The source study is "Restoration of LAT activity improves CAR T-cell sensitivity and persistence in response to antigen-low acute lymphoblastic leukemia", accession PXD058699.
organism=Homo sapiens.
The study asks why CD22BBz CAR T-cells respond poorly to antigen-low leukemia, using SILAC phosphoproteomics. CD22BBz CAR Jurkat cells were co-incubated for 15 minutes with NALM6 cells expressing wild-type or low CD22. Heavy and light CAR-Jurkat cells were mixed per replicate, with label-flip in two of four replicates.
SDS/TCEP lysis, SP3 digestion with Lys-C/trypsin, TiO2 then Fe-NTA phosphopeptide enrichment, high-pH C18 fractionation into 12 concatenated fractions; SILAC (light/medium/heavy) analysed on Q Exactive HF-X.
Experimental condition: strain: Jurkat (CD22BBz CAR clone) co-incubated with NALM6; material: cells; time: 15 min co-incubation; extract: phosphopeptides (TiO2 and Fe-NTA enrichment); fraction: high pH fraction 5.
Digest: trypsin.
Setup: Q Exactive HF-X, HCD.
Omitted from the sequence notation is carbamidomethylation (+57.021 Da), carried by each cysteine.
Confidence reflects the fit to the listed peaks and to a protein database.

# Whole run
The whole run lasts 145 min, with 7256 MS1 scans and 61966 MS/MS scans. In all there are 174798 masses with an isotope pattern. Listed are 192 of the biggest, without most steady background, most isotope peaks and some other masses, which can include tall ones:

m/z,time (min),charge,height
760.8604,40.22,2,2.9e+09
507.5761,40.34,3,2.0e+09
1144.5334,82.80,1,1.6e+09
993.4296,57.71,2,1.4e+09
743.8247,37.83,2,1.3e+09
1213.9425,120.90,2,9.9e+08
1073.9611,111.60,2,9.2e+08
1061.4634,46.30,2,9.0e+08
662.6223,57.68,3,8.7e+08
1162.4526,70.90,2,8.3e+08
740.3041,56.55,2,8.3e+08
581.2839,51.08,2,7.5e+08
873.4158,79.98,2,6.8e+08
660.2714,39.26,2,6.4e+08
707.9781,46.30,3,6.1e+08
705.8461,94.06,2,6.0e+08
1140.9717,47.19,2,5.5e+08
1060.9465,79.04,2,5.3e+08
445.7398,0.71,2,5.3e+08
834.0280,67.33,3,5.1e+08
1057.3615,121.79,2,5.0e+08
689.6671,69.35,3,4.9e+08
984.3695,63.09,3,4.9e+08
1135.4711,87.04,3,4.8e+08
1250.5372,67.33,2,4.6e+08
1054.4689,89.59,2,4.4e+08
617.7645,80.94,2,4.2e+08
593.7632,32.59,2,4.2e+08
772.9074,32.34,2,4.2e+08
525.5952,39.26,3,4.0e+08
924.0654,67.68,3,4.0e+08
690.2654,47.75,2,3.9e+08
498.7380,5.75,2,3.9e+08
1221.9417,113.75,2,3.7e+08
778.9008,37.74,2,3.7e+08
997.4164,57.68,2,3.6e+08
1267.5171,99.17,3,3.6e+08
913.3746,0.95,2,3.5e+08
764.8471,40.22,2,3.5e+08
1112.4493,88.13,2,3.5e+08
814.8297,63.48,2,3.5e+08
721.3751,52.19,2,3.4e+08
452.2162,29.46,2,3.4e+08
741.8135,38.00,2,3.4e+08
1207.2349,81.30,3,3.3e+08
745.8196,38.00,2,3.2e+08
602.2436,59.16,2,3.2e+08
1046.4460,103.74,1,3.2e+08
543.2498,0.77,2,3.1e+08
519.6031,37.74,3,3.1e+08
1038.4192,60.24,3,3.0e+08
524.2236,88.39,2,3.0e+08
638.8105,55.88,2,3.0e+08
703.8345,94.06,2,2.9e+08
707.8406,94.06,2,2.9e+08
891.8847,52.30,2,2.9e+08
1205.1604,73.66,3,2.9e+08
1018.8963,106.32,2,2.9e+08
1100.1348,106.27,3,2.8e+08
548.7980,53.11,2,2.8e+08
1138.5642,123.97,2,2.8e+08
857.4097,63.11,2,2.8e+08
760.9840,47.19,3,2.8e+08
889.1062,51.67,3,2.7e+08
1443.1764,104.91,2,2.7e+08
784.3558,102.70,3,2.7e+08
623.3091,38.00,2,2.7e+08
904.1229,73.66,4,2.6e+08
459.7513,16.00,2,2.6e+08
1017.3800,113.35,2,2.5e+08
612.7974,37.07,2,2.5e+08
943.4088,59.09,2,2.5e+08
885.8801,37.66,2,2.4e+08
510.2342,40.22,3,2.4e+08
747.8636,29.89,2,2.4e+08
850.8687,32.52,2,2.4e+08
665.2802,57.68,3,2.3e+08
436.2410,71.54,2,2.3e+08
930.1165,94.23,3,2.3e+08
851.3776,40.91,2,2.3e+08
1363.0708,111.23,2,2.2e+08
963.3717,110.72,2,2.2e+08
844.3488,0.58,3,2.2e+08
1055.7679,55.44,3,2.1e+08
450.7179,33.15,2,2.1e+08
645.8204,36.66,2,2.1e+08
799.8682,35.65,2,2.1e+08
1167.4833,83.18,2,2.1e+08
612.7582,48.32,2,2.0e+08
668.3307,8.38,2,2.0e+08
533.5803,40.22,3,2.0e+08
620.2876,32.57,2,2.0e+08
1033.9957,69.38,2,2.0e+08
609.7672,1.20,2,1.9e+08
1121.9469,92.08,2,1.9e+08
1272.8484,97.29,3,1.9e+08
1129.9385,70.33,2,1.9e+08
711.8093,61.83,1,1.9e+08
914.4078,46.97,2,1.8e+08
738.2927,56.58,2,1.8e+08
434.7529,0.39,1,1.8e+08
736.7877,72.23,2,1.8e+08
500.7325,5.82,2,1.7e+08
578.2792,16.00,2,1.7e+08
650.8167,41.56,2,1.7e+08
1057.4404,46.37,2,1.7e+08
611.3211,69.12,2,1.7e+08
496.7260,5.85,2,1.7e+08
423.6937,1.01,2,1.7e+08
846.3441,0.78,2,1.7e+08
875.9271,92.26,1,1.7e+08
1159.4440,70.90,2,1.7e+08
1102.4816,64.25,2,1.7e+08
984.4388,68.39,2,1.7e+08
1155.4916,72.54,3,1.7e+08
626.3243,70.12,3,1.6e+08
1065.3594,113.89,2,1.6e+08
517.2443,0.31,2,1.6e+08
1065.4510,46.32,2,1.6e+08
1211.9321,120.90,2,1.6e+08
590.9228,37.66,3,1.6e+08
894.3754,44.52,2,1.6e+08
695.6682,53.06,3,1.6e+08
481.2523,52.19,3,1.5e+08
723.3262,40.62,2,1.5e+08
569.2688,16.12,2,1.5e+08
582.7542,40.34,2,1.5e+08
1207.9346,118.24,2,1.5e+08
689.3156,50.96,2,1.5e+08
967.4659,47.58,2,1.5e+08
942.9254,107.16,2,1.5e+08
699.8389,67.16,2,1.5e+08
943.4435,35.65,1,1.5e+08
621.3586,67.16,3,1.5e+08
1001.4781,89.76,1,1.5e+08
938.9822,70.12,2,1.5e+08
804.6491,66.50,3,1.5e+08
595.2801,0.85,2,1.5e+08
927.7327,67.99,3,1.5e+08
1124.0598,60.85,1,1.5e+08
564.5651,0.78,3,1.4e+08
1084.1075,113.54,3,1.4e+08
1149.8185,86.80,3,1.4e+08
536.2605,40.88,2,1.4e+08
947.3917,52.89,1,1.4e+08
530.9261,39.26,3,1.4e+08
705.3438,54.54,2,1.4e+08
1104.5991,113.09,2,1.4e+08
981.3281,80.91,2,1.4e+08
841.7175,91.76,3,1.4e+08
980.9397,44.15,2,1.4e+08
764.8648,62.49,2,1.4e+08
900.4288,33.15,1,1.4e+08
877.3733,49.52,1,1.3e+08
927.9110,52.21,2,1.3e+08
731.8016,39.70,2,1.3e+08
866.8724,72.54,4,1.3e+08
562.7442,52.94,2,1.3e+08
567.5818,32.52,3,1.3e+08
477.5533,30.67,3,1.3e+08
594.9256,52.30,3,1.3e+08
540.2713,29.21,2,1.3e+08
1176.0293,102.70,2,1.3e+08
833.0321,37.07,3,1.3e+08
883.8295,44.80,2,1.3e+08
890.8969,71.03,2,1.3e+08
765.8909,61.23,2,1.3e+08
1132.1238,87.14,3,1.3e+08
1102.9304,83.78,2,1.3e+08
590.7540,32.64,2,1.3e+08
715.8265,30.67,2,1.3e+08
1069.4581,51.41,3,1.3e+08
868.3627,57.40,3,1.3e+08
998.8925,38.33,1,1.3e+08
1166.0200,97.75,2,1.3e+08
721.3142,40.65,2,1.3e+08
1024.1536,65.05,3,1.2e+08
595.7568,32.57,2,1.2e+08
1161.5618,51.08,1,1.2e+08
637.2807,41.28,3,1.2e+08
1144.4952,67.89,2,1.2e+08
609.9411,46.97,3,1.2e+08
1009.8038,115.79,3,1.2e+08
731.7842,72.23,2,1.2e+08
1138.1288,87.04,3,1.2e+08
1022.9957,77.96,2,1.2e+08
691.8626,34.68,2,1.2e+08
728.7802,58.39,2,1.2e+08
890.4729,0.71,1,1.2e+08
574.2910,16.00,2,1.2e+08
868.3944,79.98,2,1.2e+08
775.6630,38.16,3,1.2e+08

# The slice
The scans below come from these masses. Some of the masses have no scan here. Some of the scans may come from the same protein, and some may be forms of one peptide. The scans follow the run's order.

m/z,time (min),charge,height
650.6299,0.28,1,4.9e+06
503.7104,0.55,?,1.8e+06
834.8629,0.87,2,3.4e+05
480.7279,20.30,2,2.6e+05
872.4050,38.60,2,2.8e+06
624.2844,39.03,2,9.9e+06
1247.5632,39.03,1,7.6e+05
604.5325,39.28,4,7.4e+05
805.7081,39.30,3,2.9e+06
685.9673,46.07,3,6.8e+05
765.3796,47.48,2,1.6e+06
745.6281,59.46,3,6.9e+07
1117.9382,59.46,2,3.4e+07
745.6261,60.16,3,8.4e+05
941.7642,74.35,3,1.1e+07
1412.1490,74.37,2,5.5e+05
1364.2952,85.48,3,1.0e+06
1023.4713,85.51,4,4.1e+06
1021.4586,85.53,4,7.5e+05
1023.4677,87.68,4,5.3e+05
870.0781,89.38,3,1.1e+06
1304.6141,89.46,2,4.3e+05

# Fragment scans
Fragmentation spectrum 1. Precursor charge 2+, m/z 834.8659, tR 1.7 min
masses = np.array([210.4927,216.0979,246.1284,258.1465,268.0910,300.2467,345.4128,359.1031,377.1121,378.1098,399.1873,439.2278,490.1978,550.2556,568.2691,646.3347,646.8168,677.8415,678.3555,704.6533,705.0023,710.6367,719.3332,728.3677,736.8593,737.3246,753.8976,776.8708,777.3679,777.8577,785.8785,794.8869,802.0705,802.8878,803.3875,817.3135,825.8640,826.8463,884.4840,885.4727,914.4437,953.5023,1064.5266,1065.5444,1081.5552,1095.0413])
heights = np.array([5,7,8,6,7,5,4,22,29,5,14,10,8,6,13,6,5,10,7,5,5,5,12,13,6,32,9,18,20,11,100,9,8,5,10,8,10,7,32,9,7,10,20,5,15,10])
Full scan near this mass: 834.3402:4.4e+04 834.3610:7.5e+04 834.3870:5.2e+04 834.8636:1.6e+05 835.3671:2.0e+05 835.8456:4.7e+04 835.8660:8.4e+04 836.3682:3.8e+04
Candidate: DTCIQS(ph)PSK(+4)ECQK(+4) - 99%
Assignments:
  439.2278 y3+
  568.2691 y4+
  884.4840 y7+
  646.8168 y10++
  377.1121 b3+
  490.1978 b4+
  550.2556 y4-H2O+
  953.5023 y8-H3PO4+
  1081.5552 y9-H3PO4+
  677.8415 y11-H3PO4++
  728.3677 y12-H3PO4++
  359.1031 b3-H2O+
  785.8785 precursor-H3PO4++
  825.8640 precursor-H2O++

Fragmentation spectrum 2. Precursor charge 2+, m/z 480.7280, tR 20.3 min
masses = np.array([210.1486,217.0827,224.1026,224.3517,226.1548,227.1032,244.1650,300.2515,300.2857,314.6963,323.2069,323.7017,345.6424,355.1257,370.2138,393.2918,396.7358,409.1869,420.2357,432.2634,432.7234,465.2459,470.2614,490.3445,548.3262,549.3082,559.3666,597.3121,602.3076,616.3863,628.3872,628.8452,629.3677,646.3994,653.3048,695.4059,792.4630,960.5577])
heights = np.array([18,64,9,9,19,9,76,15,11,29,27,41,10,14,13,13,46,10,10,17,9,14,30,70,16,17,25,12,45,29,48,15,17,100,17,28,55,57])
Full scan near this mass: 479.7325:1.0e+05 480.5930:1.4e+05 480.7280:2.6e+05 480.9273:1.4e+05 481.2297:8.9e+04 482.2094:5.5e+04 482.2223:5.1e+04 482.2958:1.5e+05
Candidate: SESS(ph)PIVR(+6) - 60%
Assignments:
  393.2918 y3+
  490.3445 y4+
  217.0827 b2+
  559.3666 y5-H3PO4+
  646.3994 y6-H3PO4+
  323.7017 y6-H3PO4++

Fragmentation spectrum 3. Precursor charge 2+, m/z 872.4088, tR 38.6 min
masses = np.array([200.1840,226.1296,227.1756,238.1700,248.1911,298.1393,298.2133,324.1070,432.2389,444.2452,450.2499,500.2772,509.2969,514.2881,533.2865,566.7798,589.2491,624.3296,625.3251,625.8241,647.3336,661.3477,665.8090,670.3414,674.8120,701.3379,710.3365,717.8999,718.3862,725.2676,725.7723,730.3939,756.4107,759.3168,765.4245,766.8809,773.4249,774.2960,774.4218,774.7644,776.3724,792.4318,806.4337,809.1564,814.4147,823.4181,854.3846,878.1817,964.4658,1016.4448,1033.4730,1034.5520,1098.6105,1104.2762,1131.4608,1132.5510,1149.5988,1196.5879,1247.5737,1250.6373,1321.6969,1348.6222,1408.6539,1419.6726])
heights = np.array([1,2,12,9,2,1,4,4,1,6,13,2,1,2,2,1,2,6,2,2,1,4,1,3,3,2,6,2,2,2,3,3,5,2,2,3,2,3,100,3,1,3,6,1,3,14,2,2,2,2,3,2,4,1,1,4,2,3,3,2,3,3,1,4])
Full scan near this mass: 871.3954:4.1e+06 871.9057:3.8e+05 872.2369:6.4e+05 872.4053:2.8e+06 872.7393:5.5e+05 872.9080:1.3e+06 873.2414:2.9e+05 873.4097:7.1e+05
Candidate: ILATDVS(ph)SK(+4)NT(ph)PDSK(+4) - 90%; or ILATDVSS(ph)K(+4)NT(ph)PDSK(+4) - 10%
Same sequence; the site is what is uncertain.
Assignments for the first candidate:
  238.1700 y2+
  450.2499 y4+
  964.4658 y8+
  1131.4608 y9+
  759.3168 y13++
  227.1756 b2+
  298.2133 b3+
  514.2881 b5+
  432.2389 y4-H2O+
  533.2865 y5-H3PO4+
  647.3336 y6-H3PO4+
  1033.4730 y9-H3PO4+
  1132.5510 y10-H3PO4+
  566.7798 y10-H3PO4++
  1247.5737 y11-H3PO4+
  1348.6222 y12-H3PO4+
  674.8120 y12-H3PO4++
  1419.6726 y13-H3PO4+
  710.3365 y13-H3PO4++
  766.8809 y14-H3PO4++
  1196.5879 b11-H3PO4+
  823.4181 precursor-H3PO4++

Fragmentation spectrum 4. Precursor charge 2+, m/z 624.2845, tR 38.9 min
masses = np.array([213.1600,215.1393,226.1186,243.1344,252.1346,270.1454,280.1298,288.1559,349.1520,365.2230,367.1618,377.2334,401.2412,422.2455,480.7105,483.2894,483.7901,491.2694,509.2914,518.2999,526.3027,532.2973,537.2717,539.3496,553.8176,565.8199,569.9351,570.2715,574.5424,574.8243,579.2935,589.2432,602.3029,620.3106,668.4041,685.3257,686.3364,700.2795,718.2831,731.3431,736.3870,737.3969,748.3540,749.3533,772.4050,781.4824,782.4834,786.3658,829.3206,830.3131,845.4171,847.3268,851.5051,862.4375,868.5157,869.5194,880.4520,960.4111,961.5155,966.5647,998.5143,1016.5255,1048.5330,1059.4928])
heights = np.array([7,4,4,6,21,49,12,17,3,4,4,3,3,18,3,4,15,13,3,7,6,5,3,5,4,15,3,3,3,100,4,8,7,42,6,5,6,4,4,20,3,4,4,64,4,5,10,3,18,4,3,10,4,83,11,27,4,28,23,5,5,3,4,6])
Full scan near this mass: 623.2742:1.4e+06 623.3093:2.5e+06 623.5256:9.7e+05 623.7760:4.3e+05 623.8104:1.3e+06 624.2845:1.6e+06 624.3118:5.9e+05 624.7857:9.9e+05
Candidate: TSVLEES(ph)GPSR(+6) - 99%
Assignments:
  365.2230 y3+
  422.2455 y4+
  589.2432 y5+
  718.2831 y6+
  847.3268 y7+
  960.4111 y8+
  480.7105 y8++
  1059.4928 y9+
  288.1559 b3+
  401.2412 b4+
  491.2694 y5-H3PO4+
  620.3106 y6-H3PO4+
  700.2795 y6-H2O+
  749.3533 y7-H3PO4+
  829.3206 y7-H2O+
  830.3131 y7-NH3+
  862.4375 y8-H3PO4+
  961.5155 y9-H3PO4+
  1048.5330 y10-H3PO4+
  270.1454 b3-H2O+
  213.1600 internal-VL
  215.1393 internal-LE-CO
  243.1344 internal-LE

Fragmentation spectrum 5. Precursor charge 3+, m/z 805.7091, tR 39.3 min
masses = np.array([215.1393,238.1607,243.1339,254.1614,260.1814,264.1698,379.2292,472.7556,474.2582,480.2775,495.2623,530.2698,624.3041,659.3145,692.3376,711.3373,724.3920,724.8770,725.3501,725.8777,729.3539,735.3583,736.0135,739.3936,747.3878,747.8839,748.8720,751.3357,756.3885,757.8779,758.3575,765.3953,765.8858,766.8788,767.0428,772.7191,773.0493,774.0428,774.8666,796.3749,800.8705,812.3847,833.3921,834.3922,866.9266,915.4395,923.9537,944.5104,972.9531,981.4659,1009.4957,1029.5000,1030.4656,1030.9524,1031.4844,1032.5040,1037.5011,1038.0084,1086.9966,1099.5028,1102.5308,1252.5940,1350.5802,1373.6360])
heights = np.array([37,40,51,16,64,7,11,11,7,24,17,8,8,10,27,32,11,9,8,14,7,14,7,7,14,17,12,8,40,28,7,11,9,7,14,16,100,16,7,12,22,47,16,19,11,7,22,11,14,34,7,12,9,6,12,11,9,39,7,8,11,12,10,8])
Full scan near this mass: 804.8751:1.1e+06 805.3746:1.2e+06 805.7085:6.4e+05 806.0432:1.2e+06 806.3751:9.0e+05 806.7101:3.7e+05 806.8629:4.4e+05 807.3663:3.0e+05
Candidate: IEIDNK(+4)VS(ph)DEEDK(+4)TSEGQER(+6) - 99%
Assignments:
  495.2623 y4+
  624.3041 y5+
  711.3373 y6+
  812.3847 y7+
  944.5104 y8+
  472.7556 y8++
  530.2698 y9++
  659.3145 y11++
  1086.9966 y18++
  243.1339 b2+
  751.3357 y13-H3PO4++
  800.8705 y14-H3PO4++
  866.9266 y15-H3PO4++
  923.9537 y16-H3PO4++
  981.4659 y17-H3PO4++
  1038.0084 y18-H3PO4++
  1102.5308 y19-H3PO4++
  1373.6360 b12-H3PO4+
  215.1393 a2+
  773.0493 precursor-H3PO4+++

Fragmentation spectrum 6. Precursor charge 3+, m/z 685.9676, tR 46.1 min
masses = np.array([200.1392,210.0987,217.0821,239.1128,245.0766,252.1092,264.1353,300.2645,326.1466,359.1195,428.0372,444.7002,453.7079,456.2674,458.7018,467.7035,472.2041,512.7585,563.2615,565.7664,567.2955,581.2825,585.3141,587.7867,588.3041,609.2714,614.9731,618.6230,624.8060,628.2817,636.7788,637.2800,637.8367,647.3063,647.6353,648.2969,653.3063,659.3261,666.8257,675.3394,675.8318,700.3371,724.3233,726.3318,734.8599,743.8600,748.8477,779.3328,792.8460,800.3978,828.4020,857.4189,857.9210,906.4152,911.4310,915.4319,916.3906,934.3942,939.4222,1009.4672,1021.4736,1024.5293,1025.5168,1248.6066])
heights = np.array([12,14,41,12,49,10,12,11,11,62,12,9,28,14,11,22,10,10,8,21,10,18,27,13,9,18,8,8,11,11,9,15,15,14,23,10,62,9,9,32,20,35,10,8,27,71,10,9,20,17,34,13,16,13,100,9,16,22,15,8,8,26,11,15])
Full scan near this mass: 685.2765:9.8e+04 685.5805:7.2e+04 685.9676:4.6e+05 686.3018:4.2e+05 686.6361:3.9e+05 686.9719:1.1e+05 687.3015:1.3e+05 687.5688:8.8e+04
Candidate: DENIHTSHIT(ph)QDEFQR(+6) - 99%
Assignments:
  456.2674 y3+
  585.3141 y4+
  700.3371 y5+
  828.4020 y6+
  724.3233 y11++
  792.8460 y12++
  906.4152 y14++
  245.0766 b2+
  359.1195 b3+
  472.2041 b4+
  609.2714 b5+
  934.3942 b8+
  467.7035 b8++
  567.2955 y4-H2O+
  911.4310 y7-H3PO4+
  1024.5293 y8-H3PO4+
  512.7585 y8-H3PO4++
  581.2825 y9-H3PO4++
  1248.6066 y10-H3PO4+
  624.8060 y10-H3PO4++
  675.3394 y11-H3PO4++
  743.8600 y12-H3PO4++
  800.3978 y13-H3PO4++
  857.4189 y14-H3PO4++
  779.3328 b7-H2O+
  916.3906 b8-H2O+
  458.7018 b8-H2O++
  565.7664 b10-H3PO4++
  217.0821 a2+
  653.3063 precursor-H3PO4+++
  239.1128 internal-HT
  326.1466 internal-HTS
  857.9210 y14-H3PO4++ isotope

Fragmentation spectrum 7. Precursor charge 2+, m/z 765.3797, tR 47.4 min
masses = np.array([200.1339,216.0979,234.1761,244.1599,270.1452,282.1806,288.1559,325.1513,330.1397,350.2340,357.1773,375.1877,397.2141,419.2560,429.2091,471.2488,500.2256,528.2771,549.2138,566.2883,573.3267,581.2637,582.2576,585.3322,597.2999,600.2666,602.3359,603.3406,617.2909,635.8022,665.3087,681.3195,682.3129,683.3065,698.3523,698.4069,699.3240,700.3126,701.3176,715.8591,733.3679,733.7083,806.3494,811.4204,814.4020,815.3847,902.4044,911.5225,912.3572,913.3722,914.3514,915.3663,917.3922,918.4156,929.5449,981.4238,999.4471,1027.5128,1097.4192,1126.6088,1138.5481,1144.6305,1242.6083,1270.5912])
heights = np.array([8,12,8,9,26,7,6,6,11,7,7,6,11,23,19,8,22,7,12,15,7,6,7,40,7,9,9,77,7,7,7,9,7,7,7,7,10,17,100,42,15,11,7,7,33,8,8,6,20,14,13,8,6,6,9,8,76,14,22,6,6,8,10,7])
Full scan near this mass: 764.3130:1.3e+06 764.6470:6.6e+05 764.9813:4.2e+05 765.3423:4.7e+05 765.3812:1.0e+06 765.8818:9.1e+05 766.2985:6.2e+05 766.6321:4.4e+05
Candidate: TSVSQNVIPSS(ph)AQK(+4) - 95%
Assignments:
  350.2340 y3+
  701.3176 y6+
  814.4020 y7+
  1027.5128 y9+
  1242.6083 y11+
  288.1559 b3+
  375.1877 b4+
  617.2909 b6+
  419.2560 y4-H3PO4+
  603.3406 y6-H3PO4+
  683.3065 y6-H2O+
  929.5449 y9-H3PO4+
  1138.5481 y10-NH3+
  1144.6305 y11-H3PO4+
  270.1452 b3-H2O+
  357.1773 b4-H2O+
  600.2666 b6-NH3+
  698.3523 b7-H2O+
  330.1397 internal-SQN
  429.2091 internal-VSQN

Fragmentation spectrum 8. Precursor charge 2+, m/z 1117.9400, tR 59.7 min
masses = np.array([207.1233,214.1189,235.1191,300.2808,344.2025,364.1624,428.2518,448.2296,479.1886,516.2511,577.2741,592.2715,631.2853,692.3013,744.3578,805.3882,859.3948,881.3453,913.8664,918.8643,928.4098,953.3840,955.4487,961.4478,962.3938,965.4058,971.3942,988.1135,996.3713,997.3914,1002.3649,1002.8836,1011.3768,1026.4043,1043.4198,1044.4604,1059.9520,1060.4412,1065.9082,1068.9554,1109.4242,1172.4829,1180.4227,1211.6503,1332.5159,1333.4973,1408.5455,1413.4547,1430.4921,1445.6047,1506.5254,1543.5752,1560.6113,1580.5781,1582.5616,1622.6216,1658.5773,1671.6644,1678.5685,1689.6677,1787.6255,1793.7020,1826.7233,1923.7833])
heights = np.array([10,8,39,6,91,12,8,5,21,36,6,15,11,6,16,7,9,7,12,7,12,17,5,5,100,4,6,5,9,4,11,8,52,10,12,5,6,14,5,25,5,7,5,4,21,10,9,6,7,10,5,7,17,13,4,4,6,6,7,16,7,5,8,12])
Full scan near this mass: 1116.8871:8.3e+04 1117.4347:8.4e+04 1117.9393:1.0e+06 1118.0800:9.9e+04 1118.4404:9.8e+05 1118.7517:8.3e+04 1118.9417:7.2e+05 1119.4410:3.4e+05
Candidate: NVPHEDICEDS(ph)DIDGDYR(+6) - 99%
Assignments:
  344.2025 y2+
  516.2511 y4+
  631.2853 y5+
  744.3578 y6+
  859.3948 y7+
  1026.4043 y8+
  1430.4921 y11+
  1543.5752 y12+
  1658.5773 y13+
  1787.6255 y14+
  1011.3768 y16++
  214.1189 b2+
  448.2296 b4+
  577.2741 b5+
  692.3013 b6+
  805.3882 b7+
  965.4058 b8+
  928.4098 y8-H3PO4+
  1043.4198 y9-H3PO4+
  1172.4829 y10-H3PO4+
  1332.5159 y11-H3PO4+
  1413.4547 y11-NH3+
  1445.6047 y12-H3PO4+
  1560.6113 y13-H3PO4+
  1689.6677 y14-H3PO4+
  1826.7233 y15-H3PO4+
  913.8664 y15-H3PO4++
  1923.7833 y16-H3PO4+
  962.3938 y16-H3PO4++
  1002.3649 y16-H2O++
  1002.8836 y16-NH3++
  1793.7020 b16-H3PO4+
  1068.9554 precursor-H3PO4++
  1109.4242 precursor-NH3++
  207.1233 internal-PH-CO
  235.1191 internal-PH
  364.1624 internal-PHE
  479.1886 internal-PHED
  592.2715 internal-PHEDI

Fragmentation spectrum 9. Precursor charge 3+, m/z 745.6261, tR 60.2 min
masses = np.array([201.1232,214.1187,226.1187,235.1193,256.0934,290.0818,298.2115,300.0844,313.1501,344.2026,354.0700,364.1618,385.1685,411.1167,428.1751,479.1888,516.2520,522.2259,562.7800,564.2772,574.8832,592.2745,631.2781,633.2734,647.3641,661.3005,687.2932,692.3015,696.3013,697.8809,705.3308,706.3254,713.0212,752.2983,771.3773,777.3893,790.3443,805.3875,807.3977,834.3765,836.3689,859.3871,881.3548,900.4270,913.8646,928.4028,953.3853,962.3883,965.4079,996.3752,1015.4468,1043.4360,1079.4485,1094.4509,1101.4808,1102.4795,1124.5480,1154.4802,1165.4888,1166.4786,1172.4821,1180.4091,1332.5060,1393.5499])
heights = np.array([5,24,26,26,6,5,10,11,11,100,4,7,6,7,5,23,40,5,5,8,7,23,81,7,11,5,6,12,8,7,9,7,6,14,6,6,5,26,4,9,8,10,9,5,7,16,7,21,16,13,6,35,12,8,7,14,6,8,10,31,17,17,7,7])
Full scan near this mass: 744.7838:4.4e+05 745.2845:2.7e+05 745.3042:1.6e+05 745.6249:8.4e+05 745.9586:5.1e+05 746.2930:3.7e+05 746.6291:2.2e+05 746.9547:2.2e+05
Same neutral mass as scan 8, in a different charge state and at about the same time. Shared peaks include that scan's b2+, b6+, b7+, b8+, y2+, y4+, y5+ and y7+.
Candidate: NVPHEDICEDS(ph)DIDGDYR(+6) - 99%
Assignments:
  344.2026 y2+
  516.2520 y4+
  631.2781 y5+
  859.3871 y7+
  214.1187 b2+
  692.3015 b6+
  805.3875 b7+
  965.4079 b8+
  1094.4509 b9+
  928.4028 y8-H3PO4+
  1043.4360 y9-H3PO4+
  522.2259 y9-H3PO4++
  1172.4821 y10-H3PO4+
  1332.5060 y11-H3PO4+
  913.8646 y15-H3PO4++
  962.3883 y16-H3PO4++
  1393.5499 b12-H3PO4+
  777.3893 a7+
  235.1193 internal-PH
  290.0818 internal-CE
  364.1618 internal-PHE
  479.1888 internal-PHED
  592.2745 internal-PHEDI
  752.2983 internal-PHEDIC

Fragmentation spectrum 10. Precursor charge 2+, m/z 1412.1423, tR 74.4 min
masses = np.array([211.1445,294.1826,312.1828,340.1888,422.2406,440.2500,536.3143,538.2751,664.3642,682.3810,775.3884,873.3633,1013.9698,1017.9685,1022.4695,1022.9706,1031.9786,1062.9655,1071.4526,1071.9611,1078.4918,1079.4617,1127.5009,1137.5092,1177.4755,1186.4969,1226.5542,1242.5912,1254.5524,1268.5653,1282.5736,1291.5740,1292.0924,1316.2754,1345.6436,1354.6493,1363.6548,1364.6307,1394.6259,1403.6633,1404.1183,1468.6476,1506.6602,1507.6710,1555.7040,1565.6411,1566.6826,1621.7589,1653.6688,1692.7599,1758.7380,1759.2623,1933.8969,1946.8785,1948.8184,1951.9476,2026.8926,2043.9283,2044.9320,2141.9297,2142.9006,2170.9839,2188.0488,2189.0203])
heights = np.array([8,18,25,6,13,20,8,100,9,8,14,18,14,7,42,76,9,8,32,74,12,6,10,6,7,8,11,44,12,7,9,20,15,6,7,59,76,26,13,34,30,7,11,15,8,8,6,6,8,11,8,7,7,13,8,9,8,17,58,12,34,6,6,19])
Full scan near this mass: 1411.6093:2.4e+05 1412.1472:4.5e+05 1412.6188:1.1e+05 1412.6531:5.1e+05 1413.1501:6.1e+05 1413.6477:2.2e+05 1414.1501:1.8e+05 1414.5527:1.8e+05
Candidate: ELPLTQPPSAHSSITSGSCPGT(ph)PEMR(+6) - 85%
Assignments:
  312.1828 y2+
  538.2751 y4+
  873.3633 y7+
  1565.6411 y14+
  2141.9297 y20+
  1071.4526 y20++
  340.1888 b3+
  682.3810 b6+
  775.3884 y7-H3PO4+
  1079.4617 y10-H3PO4+
  1946.8785 y19-H3PO4+
  2043.9283 y20-H3PO4+
  1022.4695 y20-H3PO4++
  1062.9655 y20-NH3++
  1177.4755 y22-NH3++
  1282.5736 y24-NH3++
  536.3143 b5-H2O+
  664.3642 b6-H2O+
  1933.8969 b19-NH3+
  2188.0488 b22-H3PO4+
  440.2500 internal-PLTQ
  1022.9706 y20-H3PO4++ isotope
  1071.9611 y20++ isotope

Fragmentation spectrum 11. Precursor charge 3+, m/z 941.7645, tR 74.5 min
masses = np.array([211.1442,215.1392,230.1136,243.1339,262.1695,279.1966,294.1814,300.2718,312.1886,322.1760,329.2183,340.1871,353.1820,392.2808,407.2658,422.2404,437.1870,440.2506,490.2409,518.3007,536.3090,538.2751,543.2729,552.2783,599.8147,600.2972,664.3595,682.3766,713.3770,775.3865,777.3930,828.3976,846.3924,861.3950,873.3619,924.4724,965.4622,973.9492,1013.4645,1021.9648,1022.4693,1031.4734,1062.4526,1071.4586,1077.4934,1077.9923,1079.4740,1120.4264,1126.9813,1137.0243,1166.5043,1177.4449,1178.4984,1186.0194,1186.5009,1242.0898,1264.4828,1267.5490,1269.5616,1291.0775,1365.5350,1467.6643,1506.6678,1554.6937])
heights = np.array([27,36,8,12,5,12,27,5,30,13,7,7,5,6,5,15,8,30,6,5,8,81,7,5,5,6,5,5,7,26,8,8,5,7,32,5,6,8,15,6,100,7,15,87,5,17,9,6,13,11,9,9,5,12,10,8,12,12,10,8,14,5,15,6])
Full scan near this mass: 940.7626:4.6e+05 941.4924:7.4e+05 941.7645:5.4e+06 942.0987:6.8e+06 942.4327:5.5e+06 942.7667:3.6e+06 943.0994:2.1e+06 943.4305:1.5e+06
Same neutral mass as scan 10, at another charge and at about the same time. Shared peaks include scan 10's b3+, b6+, y4+, y7+ and y20++.
Candidate: ELPLTQPPSAHSSITSGSCPGT(ph)PEMR(+6) - 99%
Assignments:
  538.2751 y4+
  873.3619 y7+
  437.1870 y7++
  1120.4264 y9+
  1177.4449 y10+
  1264.4828 y11+
  1365.5350 y12+
  1071.4586 y20++
  1186.0194 y22++
  1291.0775 y24++
  243.1339 b2+
  340.1871 b3+
  682.3766 b6+
  775.3865 y7-H3PO4+
  1079.4740 y10-H3PO4+
  1166.5043 y11-H3PO4+
  1267.5490 y12-H3PO4+
  1467.6643 y14-H3PO4+
  1554.6937 y15-H3PO4+
  846.3924 y16-H3PO4++
  973.9492 y19-H3PO4++
  1062.4526 y20-H2O++
  1126.9813 y21-NH3++
  1137.0243 y22-H3PO4++
  1242.0898 y24-H3PO4++
  322.1760 b3-H2O+
  536.3090 b5-H2O+
  664.3595 b6-H2O+
  215.1392 a2+
  312.1886 a3+
  211.1442 internal-LP
  230.1136 internal-TQ
  353.1820 internal-PPSA
  440.2506 internal-PLTQ
  490.2409 internal-PPSAH

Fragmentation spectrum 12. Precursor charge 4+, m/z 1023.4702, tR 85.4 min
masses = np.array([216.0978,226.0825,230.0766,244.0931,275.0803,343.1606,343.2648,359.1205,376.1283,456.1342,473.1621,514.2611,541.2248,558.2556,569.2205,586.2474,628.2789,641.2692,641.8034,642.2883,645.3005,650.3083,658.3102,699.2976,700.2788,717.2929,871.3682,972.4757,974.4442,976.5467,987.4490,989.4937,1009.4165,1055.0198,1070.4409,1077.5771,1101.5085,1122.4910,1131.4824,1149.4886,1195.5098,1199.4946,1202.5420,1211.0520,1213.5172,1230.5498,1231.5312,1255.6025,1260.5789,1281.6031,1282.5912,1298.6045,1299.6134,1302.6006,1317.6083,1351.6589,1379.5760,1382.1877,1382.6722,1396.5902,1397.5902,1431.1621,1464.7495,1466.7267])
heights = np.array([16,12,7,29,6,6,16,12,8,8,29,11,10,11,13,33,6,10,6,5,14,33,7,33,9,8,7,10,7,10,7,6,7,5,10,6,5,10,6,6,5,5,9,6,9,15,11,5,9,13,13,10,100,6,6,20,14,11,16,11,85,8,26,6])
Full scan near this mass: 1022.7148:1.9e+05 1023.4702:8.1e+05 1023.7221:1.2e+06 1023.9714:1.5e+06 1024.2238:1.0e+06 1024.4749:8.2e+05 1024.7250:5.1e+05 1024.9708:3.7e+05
Candidate: NEDNIMTAQNVPLK(+4)PQTSGYTCNIPTESNLDS(ph)GEHK(+4) - 85%
Assignments:
  641.2692 y5+
  1070.4409 y9+
  1199.4946 y10+
  1397.5902 y12+
  699.2976 y12++
  1431.1621 y25++
  244.0931 b2+
  359.1205 b3+
  473.1621 b4+
  586.2474 b5+
  717.2929 b6+
  1131.4824 b10+
  1230.5498 b11+
  658.3102 y6-H3PO4+
  972.4757 y9-H3PO4+
  1101.5085 y10-H3PO4+
  1202.5420 y11-H3PO4+
  1299.6134 y12-H3PO4+
  1379.5760 y12-H2O+
  650.3083 y12-H3PO4++
  1211.0520 y22-H3PO4++
  1317.6083 y23-NH3++
  1382.1877 y25-H3PO4++
  226.0825 b2-H2O+
  456.1342 b4-NH3+
  569.2205 b5-NH3+
  871.3682 b8-H2O+
  1213.5172 b11-NH3+
  1282.5912 b23-NH3++
  216.0978 a2+
  558.2556 a5+
  230.0766 internal-DN
  275.0803 internal-CN
  343.1606 internal-DNI
  343.2648 internal-PLK(+4)
  376.1283 internal-TCN

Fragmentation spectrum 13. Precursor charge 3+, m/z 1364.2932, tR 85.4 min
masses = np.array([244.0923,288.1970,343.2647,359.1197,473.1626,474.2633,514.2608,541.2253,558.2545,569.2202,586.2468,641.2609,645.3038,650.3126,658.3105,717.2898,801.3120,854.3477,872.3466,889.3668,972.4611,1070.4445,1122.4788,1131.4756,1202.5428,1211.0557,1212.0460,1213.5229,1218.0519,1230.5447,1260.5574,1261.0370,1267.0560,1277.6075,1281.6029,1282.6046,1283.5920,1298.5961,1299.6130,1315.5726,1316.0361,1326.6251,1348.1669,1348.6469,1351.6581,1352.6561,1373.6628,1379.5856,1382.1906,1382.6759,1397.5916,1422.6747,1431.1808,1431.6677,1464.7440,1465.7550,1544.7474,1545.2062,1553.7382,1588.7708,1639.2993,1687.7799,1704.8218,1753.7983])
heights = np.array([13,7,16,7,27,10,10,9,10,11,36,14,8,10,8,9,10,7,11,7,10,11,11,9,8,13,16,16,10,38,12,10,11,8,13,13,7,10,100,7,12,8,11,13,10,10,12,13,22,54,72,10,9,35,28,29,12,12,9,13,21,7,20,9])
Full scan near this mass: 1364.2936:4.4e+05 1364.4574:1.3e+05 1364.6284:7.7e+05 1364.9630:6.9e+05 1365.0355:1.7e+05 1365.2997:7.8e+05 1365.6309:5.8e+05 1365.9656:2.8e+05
Same neutral mass as scan 12, in a different charge state and at about the same time. Shared peaks include scan 12's b5+, b6+, b10+, b11+, y5+, y9+, y12+ and y25++.
Candidate: NEDNIMTAQNVPLK(+4)PQTSGYTCNIPTESNLDS(ph)GEHK(+4) - 90%
Assignments:
  288.1970 y2+
  474.2633 y4+
  641.2609 y5+
  1070.4445 y9+
  1397.5916 y12+
  1431.1808 y25++
  1687.7799 y30++
  244.0923 b2+
  359.1197 b3+
  473.1626 b4+
  586.2468 b5+
  717.2898 b6+
  889.3668 b8+
  1131.4756 b10+
  1230.5447 b11+
  658.3105 y6-H3PO4+
  972.4611 y9-H3PO4+
  1299.6130 y12-H3PO4+
  1379.5856 y12-H2O+
  650.3126 y12-H3PO4++
  1211.0557 y22-H3PO4++
  1382.1906 y25-H3PO4++
  569.2202 b5-NH3+
  801.3120 b7-NH3+
  872.3466 b8-NH3+
  1213.5229 b11-NH3+
  1422.6747 b13-H2O+
  558.2545 a5+
  1202.5428 a11+
  343.2647 internal-PLK(+4)

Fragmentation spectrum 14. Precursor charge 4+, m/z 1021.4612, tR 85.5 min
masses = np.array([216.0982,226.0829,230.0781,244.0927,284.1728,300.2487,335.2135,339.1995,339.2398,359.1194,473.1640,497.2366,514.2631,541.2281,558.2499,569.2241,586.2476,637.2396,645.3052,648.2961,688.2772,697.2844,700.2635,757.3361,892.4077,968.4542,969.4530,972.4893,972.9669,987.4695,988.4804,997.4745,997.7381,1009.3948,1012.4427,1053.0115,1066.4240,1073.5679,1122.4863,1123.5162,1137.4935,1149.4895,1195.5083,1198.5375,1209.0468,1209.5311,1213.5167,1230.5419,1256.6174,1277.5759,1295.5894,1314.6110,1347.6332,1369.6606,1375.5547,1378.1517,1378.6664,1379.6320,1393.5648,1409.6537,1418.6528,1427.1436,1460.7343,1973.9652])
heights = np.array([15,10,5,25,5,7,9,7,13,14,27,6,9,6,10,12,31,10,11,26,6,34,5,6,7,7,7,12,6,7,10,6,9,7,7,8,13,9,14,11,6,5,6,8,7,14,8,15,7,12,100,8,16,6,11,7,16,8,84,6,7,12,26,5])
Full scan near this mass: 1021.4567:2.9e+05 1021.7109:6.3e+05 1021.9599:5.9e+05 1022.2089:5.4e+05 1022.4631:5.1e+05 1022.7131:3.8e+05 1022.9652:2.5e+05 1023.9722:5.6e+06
Compared with scan 12, this peptide measures about 8.04 Da lighter. The peaks in common include that scan's b2+, b3+, b4+, b5+ and b11+. Shifted by that mass, divided by the ion's charge: that scan's y25++ to 1427.1436.
Candidate: NEDNIMTAQNVPLKPQTSGYTCNIPTESNLDS(ph)GEHK - 85%
Assignments:
  284.1728 y2+
  637.2396 y5+
  1066.4240 y9+
  1393.5648 y12+
  697.2844 y12++
  1427.1436 y25++
  244.0927 b2+
  359.1194 b3+
  473.1640 b4+
  586.2476 b5+
  1230.5419 b11+
  968.4542 y9-H3PO4+
  1198.5375 y11-H3PO4+
  1295.5894 y12-H3PO4+
  1375.5547 y12-H2O+
  648.2961 y12-H3PO4++
  688.2772 y12-H2O++
  892.4077 y16-H3PO4++
  1209.0468 y22-H3PO4++
  1378.1517 y25-H3PO4++
  226.0829 b2-H2O+
  569.2241 b5-NH3+
  700.2635 b6-NH3+
  1213.5167 b11-NH3+
  216.0982 a2+
  558.2499 a5+
  230.0781 internal-DN
  339.2398 internal-PLK
  969.4530 y9-H3PO4+ isotope

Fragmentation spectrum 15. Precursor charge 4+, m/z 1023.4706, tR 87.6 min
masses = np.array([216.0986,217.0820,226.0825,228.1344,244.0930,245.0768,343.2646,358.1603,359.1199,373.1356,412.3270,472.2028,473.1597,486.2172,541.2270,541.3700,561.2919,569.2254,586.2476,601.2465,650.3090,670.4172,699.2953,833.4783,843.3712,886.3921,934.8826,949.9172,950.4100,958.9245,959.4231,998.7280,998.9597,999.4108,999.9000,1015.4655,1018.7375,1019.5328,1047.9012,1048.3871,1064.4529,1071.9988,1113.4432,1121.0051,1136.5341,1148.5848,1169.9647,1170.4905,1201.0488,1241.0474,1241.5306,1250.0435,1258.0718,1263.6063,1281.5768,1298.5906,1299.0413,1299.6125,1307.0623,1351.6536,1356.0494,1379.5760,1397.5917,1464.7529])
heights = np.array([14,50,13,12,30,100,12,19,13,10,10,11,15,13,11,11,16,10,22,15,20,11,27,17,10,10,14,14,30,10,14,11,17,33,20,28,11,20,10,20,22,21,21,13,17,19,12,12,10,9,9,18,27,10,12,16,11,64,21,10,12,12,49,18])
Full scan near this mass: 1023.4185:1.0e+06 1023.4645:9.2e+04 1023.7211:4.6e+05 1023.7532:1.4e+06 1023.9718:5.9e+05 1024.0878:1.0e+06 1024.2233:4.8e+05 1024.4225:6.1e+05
Candidate: NEDNIMTAQNVPLK(+4)PQTSGYTCNIPTES(ph)NLDSGEHK(+4) - 50%; or NEDNIMTAQNVPLK(+4)PQTSGYTCNIPT(ph)ESNLDSGEHK(+4) - 10%
Same sequence; the site is what is uncertain.
Assignments for the first candidate:
  561.2919 y5+
  1397.5917 y12+
  699.2953 y12++
  244.0930 b2+
  359.1199 b3+
  473.1597 b4+
  586.2476 b5+
  1299.6125 y12-H3PO4+
  1379.5760 y12-H2O+
  650.3090 y12-H3PO4++
  934.8826 y16-NH3++
  226.0825 b2-H2O+
  569.2254 b5-NH3+
  999.4108 b9-H2O+
  216.0986 a2+
  343.2646 internal-PLK(+4)
  472.2028 internal-EDNI

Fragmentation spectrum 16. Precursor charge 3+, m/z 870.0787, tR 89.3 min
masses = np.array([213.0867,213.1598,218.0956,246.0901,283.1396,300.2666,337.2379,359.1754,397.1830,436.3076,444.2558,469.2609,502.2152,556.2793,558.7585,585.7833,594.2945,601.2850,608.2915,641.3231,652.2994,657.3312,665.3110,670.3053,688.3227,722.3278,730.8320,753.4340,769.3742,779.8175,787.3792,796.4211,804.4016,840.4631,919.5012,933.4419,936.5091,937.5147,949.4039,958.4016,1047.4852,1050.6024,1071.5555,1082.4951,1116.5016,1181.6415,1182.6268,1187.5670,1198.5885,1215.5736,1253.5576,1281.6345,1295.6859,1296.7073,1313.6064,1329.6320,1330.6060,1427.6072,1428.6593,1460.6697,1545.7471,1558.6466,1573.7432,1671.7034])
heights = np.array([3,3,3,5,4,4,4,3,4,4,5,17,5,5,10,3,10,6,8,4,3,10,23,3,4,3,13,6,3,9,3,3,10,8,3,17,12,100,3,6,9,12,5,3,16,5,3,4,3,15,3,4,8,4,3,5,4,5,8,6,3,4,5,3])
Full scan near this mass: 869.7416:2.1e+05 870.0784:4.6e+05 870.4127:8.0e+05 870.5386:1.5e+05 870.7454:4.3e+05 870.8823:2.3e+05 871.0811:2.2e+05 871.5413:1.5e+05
Candidate: R(+6)ETYTFENS(ph)VNMLPSSTEVSVK(+4) - 99%
Assignments:
  337.2379 y3+
  436.3076 y4+
  753.4340 y7+
  840.4631 y8+
  937.5147 y9+
  469.2609 y9++
  1050.6024 y10+
  1181.6415 y11+
  1295.6859 y12+
  556.2793 b4+
  657.3312 b5+
  804.4016 b6+
  933.4419 b7+
  1047.4852 b8+
  1427.6072 b11+
  1558.6466 b12+
  779.8175 b12++
  1671.7034 b13+
  919.5012 y9-H2O+
  787.3792 b6-NH3+
  1116.5016 b9-H3PO4+
  558.7585 b9-H3PO4++
  1215.5736 b10-H3PO4+
  608.2915 b10-H3PO4++
  1329.6320 b11-H3PO4+
  665.3110 b11-H3PO4++
  1460.6697 b12-H3PO4+
  730.8320 b12-H3PO4++
  1573.7432 b13-H3PO4+
  218.0956 internal-NM-CO
  246.0901 internal-NM
  359.1754 internal-NML
  502.2152 internal-PSSTE
  601.2850 internal-PSSTEV

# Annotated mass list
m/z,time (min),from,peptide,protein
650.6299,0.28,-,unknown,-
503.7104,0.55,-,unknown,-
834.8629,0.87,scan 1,DTCIQS(ph)PSK(+4)ECQK(+4),CENPC
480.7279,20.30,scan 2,SESS(ph)PIVR(+6) (uncertain),"CENPC, if the peptide is right"
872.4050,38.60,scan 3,ILATDVS(ph)SK(+4)NT(ph)PDSK(+4) (site uncertain),CENPC
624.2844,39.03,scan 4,TSVLEES(ph)GPSR(+6),CENPC
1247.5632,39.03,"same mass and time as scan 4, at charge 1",TSVLEES(ph)GPSR(+6),CENPC
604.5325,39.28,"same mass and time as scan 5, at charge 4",IEIDNK(+4)VS(ph)DEEDK(+4)TSEGQER(+6),CENPC
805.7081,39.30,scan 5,IEIDNK(+4)VS(ph)DEEDK(+4)TSEGQER(+6),CENPC
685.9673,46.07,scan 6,DENIHTSHIT(ph)QDEFQR(+6),CENPC
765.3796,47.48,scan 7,TSVSQNVIPSS(ph)AQK(+4),CENPC
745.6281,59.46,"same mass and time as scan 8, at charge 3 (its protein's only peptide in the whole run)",NVPHEDICEDS(ph)DIDGDYR(+6),KPNA4 (rests on one peptide)
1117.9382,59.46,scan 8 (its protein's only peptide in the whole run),NVPHEDICEDS(ph)DIDGDYR(+6),KPNA4 (rests on one peptide)
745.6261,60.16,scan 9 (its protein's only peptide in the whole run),NVPHEDICEDS(ph)DIDGDYR(+6),KPNA4 (rests on one peptide)
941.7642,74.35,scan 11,ELPLTQPPSAHSSITSGSCPGT(ph)PEMR(+6),TANC2
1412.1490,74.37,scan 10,ELPLTQPPSAHSSITSGSCPGT(ph)PEMR(+6),TANC2
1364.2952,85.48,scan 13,NEDNIMTAQNVPLK(+4)PQTSGYTCNIPTESNLDS(ph)GEHK(+4),CENPC
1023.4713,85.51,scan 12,NEDNIMTAQNVPLK(+4)PQTSGYTCNIPTESNLDS(ph)GEHK(+4),CENPC
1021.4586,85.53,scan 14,NEDNIMTAQNVPLKPQTSGYTCNIPTESNLDS(ph)GEHK,CENPC
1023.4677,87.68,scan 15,NEDNIMTAQNVPLK(+4)PQTSGYTCNIPTES(ph)NLDSGEHK(+4) (only a guess),"CENPC, if the peptide is right"
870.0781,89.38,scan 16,R(+6)ETYTFENS(ph)VNMLPSSTEVSVK(+4),CENPC
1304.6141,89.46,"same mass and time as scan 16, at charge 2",R(+6)ETYTFENS(ph)VNMLPSSTEVSVK(+4),CENPC

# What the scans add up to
- Scans 1, 3, 4, 5, 6, 7, 12, 13, 14 and 16: 8 peptides of Centromere protein C (CENPC, Q03188). These scans cover residues 68-80, 120-134, 167-202, 218-237, 441-456 and 642-688 of its 943 residues. Scans 2 and 15 may belong here too.